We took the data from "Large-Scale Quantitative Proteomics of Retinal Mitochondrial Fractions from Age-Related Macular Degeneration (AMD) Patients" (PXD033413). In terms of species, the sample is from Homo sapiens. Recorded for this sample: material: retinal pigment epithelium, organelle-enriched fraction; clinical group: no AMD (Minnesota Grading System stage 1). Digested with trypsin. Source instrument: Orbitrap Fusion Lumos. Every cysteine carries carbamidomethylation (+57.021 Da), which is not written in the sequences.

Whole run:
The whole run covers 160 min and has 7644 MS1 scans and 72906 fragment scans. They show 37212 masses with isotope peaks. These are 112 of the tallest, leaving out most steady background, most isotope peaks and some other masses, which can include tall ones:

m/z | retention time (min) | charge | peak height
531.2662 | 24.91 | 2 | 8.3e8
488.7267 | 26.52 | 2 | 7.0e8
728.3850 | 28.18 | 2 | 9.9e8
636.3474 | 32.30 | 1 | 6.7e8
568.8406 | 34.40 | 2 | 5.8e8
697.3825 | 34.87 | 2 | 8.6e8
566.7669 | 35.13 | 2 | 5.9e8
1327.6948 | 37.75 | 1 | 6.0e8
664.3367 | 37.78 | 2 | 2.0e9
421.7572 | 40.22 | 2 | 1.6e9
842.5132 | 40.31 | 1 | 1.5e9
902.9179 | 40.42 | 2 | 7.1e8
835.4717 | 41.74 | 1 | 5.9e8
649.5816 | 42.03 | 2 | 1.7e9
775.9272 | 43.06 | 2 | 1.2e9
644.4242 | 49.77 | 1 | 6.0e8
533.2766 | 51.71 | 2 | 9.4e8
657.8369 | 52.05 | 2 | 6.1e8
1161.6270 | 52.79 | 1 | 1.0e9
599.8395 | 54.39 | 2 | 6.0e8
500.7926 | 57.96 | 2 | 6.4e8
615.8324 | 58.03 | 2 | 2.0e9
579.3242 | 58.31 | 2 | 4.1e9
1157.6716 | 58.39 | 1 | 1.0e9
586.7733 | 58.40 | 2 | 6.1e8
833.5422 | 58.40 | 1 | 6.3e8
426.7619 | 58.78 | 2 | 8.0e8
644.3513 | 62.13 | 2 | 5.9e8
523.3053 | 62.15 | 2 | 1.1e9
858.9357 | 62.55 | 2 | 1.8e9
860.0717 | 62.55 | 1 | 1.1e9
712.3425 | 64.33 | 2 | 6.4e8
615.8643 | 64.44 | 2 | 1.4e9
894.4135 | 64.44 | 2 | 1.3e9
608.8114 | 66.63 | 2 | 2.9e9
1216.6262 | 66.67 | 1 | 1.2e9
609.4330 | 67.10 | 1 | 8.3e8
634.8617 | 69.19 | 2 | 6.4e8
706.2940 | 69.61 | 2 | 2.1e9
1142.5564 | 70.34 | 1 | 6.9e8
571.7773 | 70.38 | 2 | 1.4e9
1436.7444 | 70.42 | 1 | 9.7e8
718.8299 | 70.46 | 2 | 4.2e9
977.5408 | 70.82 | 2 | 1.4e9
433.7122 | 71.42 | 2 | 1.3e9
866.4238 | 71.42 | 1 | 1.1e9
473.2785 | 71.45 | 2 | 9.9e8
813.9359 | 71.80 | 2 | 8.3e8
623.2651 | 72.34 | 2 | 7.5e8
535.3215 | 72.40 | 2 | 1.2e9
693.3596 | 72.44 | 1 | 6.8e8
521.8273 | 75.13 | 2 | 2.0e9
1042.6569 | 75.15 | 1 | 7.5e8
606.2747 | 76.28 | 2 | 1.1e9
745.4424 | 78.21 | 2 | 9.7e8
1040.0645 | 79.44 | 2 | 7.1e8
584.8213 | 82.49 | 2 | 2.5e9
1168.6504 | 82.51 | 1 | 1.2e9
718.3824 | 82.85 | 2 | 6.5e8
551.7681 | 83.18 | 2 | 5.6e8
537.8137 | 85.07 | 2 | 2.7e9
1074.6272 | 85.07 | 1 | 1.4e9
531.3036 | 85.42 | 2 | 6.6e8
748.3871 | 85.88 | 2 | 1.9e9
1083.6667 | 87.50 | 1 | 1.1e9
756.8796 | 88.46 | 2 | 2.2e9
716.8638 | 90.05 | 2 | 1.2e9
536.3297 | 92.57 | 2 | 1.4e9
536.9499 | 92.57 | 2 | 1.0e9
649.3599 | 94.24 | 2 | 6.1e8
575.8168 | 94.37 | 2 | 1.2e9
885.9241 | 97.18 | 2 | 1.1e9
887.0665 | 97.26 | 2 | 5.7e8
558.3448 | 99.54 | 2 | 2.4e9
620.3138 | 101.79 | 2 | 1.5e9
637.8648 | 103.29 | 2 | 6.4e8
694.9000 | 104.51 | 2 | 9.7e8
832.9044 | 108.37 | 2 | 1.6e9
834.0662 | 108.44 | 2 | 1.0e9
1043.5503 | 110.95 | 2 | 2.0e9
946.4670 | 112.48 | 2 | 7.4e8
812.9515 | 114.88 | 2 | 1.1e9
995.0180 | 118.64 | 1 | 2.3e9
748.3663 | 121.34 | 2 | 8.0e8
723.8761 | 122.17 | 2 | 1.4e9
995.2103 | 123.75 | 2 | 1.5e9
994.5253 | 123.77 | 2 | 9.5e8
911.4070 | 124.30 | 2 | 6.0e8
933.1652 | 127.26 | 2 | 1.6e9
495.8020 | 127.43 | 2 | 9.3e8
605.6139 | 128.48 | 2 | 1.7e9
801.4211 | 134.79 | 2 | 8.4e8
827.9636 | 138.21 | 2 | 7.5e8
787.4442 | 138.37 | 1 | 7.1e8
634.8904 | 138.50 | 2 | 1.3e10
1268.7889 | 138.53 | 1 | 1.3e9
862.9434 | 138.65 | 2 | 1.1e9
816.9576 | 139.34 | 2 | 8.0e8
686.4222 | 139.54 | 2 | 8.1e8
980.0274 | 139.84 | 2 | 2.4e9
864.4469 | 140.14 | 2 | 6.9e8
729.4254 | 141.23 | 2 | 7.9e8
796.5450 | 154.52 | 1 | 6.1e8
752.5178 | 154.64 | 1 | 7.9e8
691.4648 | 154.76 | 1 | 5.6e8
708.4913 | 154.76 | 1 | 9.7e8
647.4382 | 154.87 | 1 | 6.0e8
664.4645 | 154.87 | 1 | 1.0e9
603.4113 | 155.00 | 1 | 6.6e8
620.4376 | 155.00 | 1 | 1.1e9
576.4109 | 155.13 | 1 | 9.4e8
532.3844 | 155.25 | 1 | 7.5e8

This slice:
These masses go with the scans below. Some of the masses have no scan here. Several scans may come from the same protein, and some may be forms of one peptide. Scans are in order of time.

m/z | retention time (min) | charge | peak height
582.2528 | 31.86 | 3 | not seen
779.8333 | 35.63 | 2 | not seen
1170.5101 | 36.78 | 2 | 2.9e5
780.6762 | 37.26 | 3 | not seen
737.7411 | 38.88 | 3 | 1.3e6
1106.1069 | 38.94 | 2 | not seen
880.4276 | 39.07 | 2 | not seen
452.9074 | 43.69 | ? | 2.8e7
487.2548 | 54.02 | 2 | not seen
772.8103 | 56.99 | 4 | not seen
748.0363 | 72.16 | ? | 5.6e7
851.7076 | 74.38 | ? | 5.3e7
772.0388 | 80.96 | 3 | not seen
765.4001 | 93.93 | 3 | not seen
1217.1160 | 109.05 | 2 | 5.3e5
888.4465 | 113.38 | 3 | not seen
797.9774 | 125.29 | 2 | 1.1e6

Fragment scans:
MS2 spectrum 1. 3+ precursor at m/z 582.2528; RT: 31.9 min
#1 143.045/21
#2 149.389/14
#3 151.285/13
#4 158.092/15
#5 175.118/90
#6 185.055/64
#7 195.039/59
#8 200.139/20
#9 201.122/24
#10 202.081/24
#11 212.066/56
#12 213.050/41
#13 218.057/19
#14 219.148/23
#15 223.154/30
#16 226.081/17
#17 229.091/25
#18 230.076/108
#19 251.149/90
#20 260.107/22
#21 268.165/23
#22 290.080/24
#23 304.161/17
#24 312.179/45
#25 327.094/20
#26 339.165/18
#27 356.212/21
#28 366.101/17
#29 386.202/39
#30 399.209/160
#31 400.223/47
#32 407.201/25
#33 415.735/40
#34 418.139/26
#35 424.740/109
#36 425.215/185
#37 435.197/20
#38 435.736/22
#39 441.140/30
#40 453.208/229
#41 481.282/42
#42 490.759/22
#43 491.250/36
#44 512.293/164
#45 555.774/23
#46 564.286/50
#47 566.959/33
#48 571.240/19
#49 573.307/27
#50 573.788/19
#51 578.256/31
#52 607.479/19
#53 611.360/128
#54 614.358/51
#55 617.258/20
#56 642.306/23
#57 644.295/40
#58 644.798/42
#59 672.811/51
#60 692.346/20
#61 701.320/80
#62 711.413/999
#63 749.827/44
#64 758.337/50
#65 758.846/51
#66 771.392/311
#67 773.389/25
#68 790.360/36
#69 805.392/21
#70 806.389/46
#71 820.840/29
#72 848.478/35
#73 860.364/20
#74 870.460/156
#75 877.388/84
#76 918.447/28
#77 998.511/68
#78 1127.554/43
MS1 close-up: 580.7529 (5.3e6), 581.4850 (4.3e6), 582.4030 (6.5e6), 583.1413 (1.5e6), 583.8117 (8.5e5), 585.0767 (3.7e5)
Candidate: DNNGGCEQVCVLSHR
Confidence: very high
Source protein: Low-density lipoprotein receptor-related protein 2 (LRP2, P98164)
Fragment ions:
- 175.118: y1
- 312.179: y2
- 399.209: y3
- 512.293: y4
- 611.360: y5
- 771.392: y6
- 386.202: y6^2
- 870.460: y7
- 435.736: y7^2
- 998.511: y8
- 1127.554: y9
- 564.286: y9^2
- 644.295: y10^2
- 672.811: y11^2
- 701.320: y12^2
- 758.337: y13^2
- 230.076: b2
- 158.092: y1-NH3
- 490.759: y8-H2O^2
- 491.250: y8-NH3^2
- 555.774: y9-NH3^2
- 749.827: y13-NH3^2
- 212.066: b2-H2O
- 213.050: b2-NH3
- 327.094: b3-NH3
- 441.140: b5-NH3
- 202.081: a2
- 229.091: int NGG
- 418.139: int CEQ
- 644.798: y10^2+i
Another precursor seems to contribute: SDLHPTLPAGR, 2+, precursor 582.31. Ions: b4 453.208, y6 614.358, y7 711.413, y8 848.478

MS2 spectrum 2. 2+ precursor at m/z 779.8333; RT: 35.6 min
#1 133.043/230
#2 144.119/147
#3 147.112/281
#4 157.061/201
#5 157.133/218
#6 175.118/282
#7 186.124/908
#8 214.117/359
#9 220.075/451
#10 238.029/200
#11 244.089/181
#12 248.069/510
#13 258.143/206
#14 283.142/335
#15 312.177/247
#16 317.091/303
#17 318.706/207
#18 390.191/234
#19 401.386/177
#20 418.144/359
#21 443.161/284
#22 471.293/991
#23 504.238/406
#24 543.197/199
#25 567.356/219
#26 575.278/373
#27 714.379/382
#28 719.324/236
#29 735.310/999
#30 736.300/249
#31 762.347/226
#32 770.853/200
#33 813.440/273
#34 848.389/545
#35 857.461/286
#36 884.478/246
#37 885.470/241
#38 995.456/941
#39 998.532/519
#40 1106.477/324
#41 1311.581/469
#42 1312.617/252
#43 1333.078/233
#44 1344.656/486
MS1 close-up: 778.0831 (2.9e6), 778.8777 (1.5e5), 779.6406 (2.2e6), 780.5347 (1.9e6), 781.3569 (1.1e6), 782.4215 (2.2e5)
Candidate: CSSTQFLCANNEK
Confidence: very high
Source protein: Low-density lipoprotein receptor-related protein 2 (LRP2, P98164)
Fragment ions:
- 147.112: y1
- 390.191: y3
- 504.238: y4
- 575.278: y5
- 735.310: y6
- 848.389: y7
- 995.456: y8
- 1311.581: y11
- 248.069: b2
- 258.143: y2-H2O
- 1106.477: y9-NH3
- 317.091: b3-H2O
- 133.043: a1
- 220.075: a2
- 244.089: int NE

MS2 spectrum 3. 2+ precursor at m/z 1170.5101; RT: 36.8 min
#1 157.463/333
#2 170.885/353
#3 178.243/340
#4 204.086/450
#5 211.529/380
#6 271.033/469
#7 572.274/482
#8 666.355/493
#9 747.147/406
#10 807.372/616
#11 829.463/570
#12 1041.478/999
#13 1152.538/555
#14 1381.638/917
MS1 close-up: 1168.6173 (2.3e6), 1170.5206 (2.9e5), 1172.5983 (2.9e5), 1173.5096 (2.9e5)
Candidate: SEQQVEEEPGWPHPQSCSTK
Confidence: low
Source protein: Rab effector MyRIP (MYRIP, Q8NFW9), if the peptide is right
Fragment ions:
- 807.372: y7
- 1041.478: y9
- 1381.638: y12
- 572.274: b5

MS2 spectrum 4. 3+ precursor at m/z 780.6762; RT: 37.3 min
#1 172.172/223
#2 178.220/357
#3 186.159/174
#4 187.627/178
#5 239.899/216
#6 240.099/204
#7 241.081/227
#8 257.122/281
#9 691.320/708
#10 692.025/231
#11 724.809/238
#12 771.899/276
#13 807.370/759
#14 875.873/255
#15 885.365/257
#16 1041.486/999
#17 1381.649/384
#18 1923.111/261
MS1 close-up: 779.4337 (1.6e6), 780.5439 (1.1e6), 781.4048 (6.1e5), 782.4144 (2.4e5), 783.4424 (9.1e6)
Candidate: SEQQVEEEPGWPHPQSCSTK
Confidence: low
Source protein: Rab effector MyRIP (MYRIP, Q8NFW9), if the peptide is right
Fragment ions:
- 807.370: y7
- 1041.486: y9
- 1381.649: y12
- 691.320: y12^2
- 875.873: y15-H2O^2
- 257.122: int QQ

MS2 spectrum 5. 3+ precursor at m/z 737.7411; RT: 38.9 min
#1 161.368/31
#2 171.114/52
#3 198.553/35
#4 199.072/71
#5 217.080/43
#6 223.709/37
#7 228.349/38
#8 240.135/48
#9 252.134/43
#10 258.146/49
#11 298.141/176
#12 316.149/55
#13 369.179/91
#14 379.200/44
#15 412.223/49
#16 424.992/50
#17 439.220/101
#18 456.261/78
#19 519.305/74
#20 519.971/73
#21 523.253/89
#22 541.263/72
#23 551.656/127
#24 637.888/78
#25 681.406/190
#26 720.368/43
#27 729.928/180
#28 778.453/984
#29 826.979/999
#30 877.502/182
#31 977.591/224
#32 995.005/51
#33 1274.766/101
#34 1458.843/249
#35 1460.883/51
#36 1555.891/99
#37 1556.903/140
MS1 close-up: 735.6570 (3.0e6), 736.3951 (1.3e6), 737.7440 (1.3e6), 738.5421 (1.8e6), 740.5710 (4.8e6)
Candidate: ESVAATPPPSPSLPAKPKPPSR
Confidence: high
Source protein: Low-density lipoprotein receptor-related protein 2 (LRP2, P98164)
Fragment ions:
- 456.261: y4
- 681.406: y6
- 977.591: y9
- 1274.766: y12
- 637.888: y12^2
- 1458.843: y14
- 729.928: y14^2
- 1555.891: y15
- 778.453: y15^2
- 826.979: y16^2
- 877.502: y17^2
- 217.080: b2
- 316.149: b3
- 199.072: b2-H2O
- 298.141: b3-H2O
- 369.179: b4-H2O
- 541.263: b6-H2O
- 171.114: int VA
- 240.135: int SVA-H2O
- 258.146: int SVA
- 379.200: int PPPS
- 1556.903: y15+i

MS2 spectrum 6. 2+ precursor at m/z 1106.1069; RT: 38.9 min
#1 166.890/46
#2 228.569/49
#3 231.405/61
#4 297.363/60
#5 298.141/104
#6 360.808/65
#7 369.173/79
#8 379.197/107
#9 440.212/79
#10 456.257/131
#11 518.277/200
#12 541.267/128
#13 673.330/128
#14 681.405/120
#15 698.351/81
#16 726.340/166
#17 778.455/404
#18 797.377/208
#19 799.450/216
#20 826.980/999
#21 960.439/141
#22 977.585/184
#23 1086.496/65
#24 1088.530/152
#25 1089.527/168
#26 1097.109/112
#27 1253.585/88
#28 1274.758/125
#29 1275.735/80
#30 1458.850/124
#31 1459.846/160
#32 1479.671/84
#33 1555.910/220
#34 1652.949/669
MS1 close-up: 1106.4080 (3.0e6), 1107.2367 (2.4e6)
The same neutral mass as scan 5, in a different charge state and at about the same time. Recurring here: scan 5's y4, y6, y9, y12, y14, y15, y15^2 and y16^2.
Candidate: ESVAATPPPSPSLPAKPKPPSR
Confidence: high
Source protein: Low-density lipoprotein receptor-related protein 2 (LRP2, P98164)
Fragment ions:
- 456.257: y4
- 681.405: y6
- 977.585: y9
- 1274.758: y12
- 1458.850: y14
- 1555.910: y15
- 778.455: y15^2
- 1652.949: y16
- 826.980: y16^2
- 298.141: b3-H2O
- 440.212: b5-H2O
- 541.267: b6-H2O
- 1097.109: p-H2O^2
- 379.197: int PPPS
- 1459.846: y14+i

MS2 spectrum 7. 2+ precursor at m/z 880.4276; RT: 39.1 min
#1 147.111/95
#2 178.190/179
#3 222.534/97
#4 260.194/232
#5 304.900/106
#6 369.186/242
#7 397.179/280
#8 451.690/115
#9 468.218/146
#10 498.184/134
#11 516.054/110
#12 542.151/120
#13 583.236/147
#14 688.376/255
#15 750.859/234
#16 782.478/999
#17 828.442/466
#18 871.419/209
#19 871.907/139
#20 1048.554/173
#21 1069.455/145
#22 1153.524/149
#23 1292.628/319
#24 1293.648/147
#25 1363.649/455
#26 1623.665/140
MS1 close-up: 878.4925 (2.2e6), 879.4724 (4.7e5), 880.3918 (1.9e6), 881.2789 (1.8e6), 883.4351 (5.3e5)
Candidate: STAHADEKEALMSELK
Confidence: high
Source protein: Macrophage colony-stimulating factor 1 receptor (CSF1R, P07333)
Fragment ions:
- 147.111: y1
- 260.194: y2
- 1048.554: y9
- 1292.628: y11
- 1363.649: y12
- 750.859: y13^2
- 397.179: b4
- 468.218: b5
- 583.236: b6
- 1153.524: b11
- 369.186: a4
- 871.419: p-H2O^2
- 871.907: p-NH3^2

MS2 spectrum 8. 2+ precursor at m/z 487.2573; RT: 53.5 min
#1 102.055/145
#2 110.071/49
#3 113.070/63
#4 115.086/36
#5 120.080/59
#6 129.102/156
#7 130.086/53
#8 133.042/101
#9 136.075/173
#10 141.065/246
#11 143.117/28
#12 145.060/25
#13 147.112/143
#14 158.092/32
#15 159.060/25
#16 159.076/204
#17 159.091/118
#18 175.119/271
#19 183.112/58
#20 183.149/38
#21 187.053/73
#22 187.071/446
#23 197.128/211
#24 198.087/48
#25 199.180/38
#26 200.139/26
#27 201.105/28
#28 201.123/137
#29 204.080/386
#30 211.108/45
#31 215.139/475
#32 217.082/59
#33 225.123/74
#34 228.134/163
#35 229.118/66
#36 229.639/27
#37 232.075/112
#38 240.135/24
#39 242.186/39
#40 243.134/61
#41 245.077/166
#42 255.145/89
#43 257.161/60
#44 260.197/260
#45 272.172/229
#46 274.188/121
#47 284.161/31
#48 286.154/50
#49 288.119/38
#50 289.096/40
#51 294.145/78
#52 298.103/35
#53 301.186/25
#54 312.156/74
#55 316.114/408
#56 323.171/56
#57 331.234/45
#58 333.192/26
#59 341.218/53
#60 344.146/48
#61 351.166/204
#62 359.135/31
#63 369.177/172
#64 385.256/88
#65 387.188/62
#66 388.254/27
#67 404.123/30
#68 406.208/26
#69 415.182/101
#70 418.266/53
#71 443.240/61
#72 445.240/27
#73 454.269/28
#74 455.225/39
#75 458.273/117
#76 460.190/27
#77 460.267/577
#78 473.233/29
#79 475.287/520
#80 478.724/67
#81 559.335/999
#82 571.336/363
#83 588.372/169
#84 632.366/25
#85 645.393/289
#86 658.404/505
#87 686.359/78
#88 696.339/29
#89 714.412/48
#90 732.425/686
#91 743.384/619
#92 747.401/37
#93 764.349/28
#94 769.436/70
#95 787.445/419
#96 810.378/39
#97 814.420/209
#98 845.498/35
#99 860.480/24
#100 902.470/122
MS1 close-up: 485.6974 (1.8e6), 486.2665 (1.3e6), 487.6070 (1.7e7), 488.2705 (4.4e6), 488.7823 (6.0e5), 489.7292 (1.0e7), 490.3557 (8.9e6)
Candidate: ADEVVWVR
Confidence: very high
Source protein: Aspartate--tRNA ligase, cytoplasmic (DARS1, P14868)
Fragment ions:
- 175.119: y1
- 274.188: y2
- 460.267: y3
- 559.335: y4
- 658.404: y5
- 787.445: y6
- 902.470: y7
- 187.071: b2
- 316.114: b3
- 415.182: b4
- 158.092: y1-NH3
- 257.161: y2-NH3
- 443.240: y3-NH3
- 769.436: y6-H2O
- 298.103: b3-H2O
- 159.076: a2
- 288.119: a3
- 344.146: int DEV
- 102.055: imm(E)
- 159.091: imm(W)
Another precursor seems to contribute: ELSGLGSALK, 2+, precursor 487.78. Ions: y1 147.112, b2 243.134, y2 260.197, y3 331.234, b4 387.188, y4 418.266, y5 475.287, y6 588.372, y7 645.393, y8 732.425

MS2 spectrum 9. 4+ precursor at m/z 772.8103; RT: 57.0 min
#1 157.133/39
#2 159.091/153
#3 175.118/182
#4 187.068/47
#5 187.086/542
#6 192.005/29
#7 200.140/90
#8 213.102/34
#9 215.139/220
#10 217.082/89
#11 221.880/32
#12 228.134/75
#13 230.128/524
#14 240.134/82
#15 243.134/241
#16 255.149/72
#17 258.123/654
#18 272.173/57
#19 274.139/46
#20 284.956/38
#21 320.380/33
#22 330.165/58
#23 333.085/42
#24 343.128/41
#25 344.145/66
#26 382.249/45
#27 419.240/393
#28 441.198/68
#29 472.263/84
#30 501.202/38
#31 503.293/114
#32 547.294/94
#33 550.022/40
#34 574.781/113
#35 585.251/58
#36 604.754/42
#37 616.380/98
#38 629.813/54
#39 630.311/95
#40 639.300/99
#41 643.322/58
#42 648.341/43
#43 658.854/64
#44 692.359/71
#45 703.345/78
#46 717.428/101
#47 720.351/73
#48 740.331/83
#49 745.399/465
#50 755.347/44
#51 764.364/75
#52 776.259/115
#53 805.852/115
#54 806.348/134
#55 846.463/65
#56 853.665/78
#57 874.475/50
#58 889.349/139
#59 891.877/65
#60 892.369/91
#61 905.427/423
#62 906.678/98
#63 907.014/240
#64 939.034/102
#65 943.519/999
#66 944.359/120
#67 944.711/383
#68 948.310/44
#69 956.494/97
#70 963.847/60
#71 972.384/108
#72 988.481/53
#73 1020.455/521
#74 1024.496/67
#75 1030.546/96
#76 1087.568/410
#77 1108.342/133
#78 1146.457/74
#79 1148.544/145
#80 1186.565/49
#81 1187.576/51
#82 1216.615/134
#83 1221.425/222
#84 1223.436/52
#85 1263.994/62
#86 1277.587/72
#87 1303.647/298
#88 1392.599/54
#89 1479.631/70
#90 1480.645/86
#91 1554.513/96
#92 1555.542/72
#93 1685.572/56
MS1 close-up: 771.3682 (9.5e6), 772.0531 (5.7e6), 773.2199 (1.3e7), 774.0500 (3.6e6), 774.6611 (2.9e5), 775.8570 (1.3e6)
Candidate: AWLCDRDNDCGDMSDEKDCPTQPFR
Confidence: very high
Source protein: Low-density lipoprotein receptor-related protein 2 (LRP2, P98164)
Fragment ions:
- 175.118: y1
- 419.240: y3
- 547.294: y4
- 648.341: y5
- 745.399: y6
- 905.427: y7
- 1020.455: y8
- 1148.544: y9
- 574.781: y9^2
- 1277.587: y10
- 639.300: y10^2
- 1392.599: y11
- 1479.631: y12
- 740.331: y12^2
- 805.852: y13^2
- 891.877: y15^2
- 906.678: y22^3
- 944.359: y23^3
- 258.123: b2
- 1146.457: b9
- 230.128: a2
- 333.085: int DCG
- 501.202: int DRDN
- 159.091: imm(W)
- 806.348: y13^2+i
- 907.014: y22^3+i
- 1480.645: y12+i

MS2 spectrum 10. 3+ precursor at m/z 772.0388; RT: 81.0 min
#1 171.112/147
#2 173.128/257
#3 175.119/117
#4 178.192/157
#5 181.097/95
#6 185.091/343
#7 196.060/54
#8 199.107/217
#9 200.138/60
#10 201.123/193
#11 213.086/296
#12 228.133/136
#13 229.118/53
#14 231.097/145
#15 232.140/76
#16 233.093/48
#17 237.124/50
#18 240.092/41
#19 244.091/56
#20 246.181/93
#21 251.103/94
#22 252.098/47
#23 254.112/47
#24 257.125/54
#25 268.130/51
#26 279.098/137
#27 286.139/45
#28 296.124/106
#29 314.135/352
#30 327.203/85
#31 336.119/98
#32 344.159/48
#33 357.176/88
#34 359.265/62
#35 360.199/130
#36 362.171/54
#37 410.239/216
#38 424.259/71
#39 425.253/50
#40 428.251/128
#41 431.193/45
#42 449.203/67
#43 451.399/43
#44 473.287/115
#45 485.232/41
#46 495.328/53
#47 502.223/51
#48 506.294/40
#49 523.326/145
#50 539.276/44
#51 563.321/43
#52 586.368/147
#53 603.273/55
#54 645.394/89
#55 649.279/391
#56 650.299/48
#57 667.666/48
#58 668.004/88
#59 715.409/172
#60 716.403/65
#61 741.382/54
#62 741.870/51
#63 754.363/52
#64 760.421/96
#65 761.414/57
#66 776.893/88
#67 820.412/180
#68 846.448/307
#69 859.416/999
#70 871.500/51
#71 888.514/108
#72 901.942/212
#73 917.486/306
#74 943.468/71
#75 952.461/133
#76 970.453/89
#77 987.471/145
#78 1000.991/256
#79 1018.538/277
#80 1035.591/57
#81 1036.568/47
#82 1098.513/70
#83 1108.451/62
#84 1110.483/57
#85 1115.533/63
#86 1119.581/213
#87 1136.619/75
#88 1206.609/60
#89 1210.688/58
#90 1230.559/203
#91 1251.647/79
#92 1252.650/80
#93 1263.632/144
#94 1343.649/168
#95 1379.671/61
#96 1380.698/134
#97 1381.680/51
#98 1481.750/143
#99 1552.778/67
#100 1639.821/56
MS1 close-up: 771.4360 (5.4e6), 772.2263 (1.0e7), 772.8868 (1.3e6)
Candidate: DPTPTYSATEDTFKDTANLVK
Confidence: very high
Source protein: Low-density lipoprotein receptor-related protein 2 (LRP2, P98164)
Fragment ions:
- 246.181: y2
- 359.265: y3
- 645.394: y6
- 760.421: y7
- 888.514: y8
- 1035.591: y9
- 1136.619: y10
- 1251.647: y11
- 1380.698: y12
- 1481.750: y13
- 741.382: y13^2
- 1552.778: y14
- 776.893: y14^2
- 1639.821: y15
- 820.412: y15^2
- 901.942: y16^2
- 952.461: y17^2
- 1000.991: y18^2
- 667.666: y18^3
- 213.086: b2
- 314.135: b3
- 871.500: y8-NH3
- 1018.538: y9-NH3
- 943.468: y17-H2O^2
- 296.124: b3-H2O
- 185.091: a2
- 286.139: a3
- 327.203: int NLV
- 344.159: int PTY-H2O
- 362.171: int PTY
- 449.203: int PTYS
- 668.004: y18^3+i
- 1252.650: y11+i

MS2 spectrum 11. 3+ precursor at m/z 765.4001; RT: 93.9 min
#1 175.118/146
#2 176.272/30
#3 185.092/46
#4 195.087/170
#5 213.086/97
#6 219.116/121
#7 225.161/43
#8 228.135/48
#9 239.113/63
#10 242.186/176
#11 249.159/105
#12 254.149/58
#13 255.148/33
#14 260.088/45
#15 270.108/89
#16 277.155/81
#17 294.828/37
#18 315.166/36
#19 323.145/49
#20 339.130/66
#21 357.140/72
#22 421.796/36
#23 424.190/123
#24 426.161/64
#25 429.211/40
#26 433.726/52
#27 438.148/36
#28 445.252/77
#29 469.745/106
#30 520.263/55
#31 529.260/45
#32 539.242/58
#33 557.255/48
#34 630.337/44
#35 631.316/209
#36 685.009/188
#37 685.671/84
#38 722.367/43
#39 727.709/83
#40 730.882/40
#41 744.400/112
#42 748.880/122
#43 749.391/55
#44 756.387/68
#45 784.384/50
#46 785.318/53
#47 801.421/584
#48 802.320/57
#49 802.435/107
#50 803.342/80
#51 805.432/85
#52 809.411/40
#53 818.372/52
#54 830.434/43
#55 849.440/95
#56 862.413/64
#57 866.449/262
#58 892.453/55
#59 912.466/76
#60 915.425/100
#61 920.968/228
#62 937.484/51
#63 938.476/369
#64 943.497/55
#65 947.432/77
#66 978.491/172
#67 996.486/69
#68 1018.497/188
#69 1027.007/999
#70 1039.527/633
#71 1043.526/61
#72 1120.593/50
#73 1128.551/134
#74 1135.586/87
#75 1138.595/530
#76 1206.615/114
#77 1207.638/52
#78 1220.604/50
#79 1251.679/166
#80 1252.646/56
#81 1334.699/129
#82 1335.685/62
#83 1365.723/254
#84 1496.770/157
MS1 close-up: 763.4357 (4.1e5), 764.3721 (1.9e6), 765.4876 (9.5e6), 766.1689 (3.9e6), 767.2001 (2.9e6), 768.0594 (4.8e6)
Candidate: IKPDGSSLMNIVTHGIGENGVR
Confidence: very high
Source protein: Low-density lipoprotein receptor-related protein 2 (LRP2, P98164)
Fragment ions:
- 175.118: y1
- 445.252: y4
- 631.316: y6
- 744.400: y7
- 801.421: y8
- 938.476: y9
- 469.745: y9^2
- 1039.527: y10
- 520.263: y10^2
- 1138.595: y11
- 1251.679: y12
- 1365.723: y13
- 1496.770: y14
- 748.880: y14^2
- 805.432: y15^2
- 892.453: y17^2
- 920.968: y18^2
- 978.491: y19^2
- 1027.007: y20^2
- 685.009: y20^3
- 727.709: y21^3
- 242.186: b2
- 1043.526: b10
- 784.384: y8-NH3
- 1120.593: y11-H2O
- 1018.497: y20-NH3^2
- 225.161: b2-NH3
- 185.092: int PD-CO
- 195.087: int HG
- 213.086: int PD
- 228.135: int NI
- 239.113: int TH
- 260.088: int DGS
- 270.108: int PDG
- 357.140: int PDGS
- 557.255: int PDGSSL

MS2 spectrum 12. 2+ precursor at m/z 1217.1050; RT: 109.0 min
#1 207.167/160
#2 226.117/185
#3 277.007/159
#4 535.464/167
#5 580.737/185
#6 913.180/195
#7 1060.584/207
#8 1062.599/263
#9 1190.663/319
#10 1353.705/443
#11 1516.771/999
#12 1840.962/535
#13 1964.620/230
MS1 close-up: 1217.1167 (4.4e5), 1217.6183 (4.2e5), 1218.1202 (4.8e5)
Candidate: FTETNPQVYYQASLRPYGVTV
Confidence: high
Source protein: Low-density lipoprotein receptor-related protein 2 (LRP2, P98164)
Fragment ions:
- 1062.599: y10
- 1190.663: y11
- 1353.705: y12
- 1516.771: y13
- 1840.962: y16
- 226.117: int PQ

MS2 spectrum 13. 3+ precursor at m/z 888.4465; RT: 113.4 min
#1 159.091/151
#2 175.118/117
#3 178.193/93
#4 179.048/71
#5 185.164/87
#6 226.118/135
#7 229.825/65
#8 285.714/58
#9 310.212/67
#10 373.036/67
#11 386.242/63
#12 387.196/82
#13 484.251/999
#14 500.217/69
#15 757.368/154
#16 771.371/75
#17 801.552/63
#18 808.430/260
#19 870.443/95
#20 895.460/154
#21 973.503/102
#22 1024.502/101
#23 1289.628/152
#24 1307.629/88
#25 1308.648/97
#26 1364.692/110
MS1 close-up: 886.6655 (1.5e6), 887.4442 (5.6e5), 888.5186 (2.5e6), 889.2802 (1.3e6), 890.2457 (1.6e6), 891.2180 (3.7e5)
Candidate: VINATEELIAGSTGPWESPQVPPDR
Confidence: high
Source protein: Rab effector MyRIP (MYRIP, Q8NFW9)
Fragment ions:
- 175.118: y1
- 387.196: y3
- 484.251: y4
- 808.430: y7
- 895.460: y8
- 1024.502: y9
- 1307.629: y11
- 757.368: b7
- 1289.628: y11-H2O
- 185.164: a2
- 226.118: int PQ
- 159.091: imm(W)

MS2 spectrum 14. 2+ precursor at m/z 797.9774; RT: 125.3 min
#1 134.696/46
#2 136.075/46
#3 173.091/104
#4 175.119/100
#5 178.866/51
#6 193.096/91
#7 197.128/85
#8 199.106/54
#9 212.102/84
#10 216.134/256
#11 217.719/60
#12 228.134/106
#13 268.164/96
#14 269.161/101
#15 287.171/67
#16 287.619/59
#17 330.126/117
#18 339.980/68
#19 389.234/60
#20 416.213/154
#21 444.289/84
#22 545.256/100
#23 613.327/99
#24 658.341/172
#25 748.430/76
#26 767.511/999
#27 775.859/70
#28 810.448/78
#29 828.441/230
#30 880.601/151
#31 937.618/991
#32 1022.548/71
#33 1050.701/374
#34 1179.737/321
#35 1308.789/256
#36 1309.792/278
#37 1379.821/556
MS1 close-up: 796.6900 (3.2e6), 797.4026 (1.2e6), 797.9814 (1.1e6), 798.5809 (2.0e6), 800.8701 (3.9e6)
Candidate: SKAEELGLPILGVLR
Confidence: very high
Source protein: 3-ketoacyl-CoA thiolase, peroxisomal (ACAA1, P09110)
Fragment ions:
- 175.119: y1
- 444.289: y4
- 767.511: y7
- 880.601: y8
- 937.618: y9
- 1050.701: y10
- 1179.737: y11
- 1308.789: y12
- 1379.821: y13
- 216.134: b2
- 287.171: b3
- 416.213: b4
- 545.256: b5
- 658.341: b6
- 828.441: b8
- 199.106: b2-NH3
- 269.161: b3-H2O
- 268.164: int GLP
- 330.126: int AEE
- 1309.792: y12+i

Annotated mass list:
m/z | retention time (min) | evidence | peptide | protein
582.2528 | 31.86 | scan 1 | DNNGGCEQVCVLSHR | LRP2
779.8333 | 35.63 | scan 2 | CSSTQFLCANNEK | LRP2
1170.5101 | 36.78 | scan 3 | SEQQVEEEPGWPHPQSCSTK (uncertain) | MYRIP, if the peptide is right
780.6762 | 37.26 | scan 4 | SEQQVEEEPGWPHPQSCSTK (uncertain) | MYRIP, if the peptide is right
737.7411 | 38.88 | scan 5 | ESVAATPPPSPSLPAKPKPPSR | LRP2
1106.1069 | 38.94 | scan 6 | ESVAATPPPSPSLPAKPKPPSR | LRP2
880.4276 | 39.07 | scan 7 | STAHADEKEALMSELK | CSF1R
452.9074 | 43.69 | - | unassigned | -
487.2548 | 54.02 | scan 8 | ADEVVWVR | DARS1
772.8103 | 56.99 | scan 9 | AWLCDRDNDCGDMSDEKDCPTQPFR | LRP2
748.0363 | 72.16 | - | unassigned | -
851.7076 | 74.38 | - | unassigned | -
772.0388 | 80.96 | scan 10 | DPTPTYSATEDTFKDTANLVK | LRP2
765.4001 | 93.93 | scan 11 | IKPDGSSLMNIVTHGIGENGVR | LRP2
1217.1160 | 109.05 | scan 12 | FTETNPQVYYQASLRPYGVTV | LRP2
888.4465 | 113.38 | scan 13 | VINATEELIAGSTGPWESPQVPPDR | MYRIP
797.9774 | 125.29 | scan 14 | SKAEELGLPILGVLR | ACAA1

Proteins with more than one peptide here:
- Scans 1, 2, 5, 6, 9, 10, 11 and 12: 7 peptides of Low-density lipoprotein receptor-related protein 2 (LRP2, P98164). These scans cover residues 630-650, 665-679, 1287-1311, 2127-2148, 3512-3524, 4607-4628 and 4630-4650 of its 4655 residues.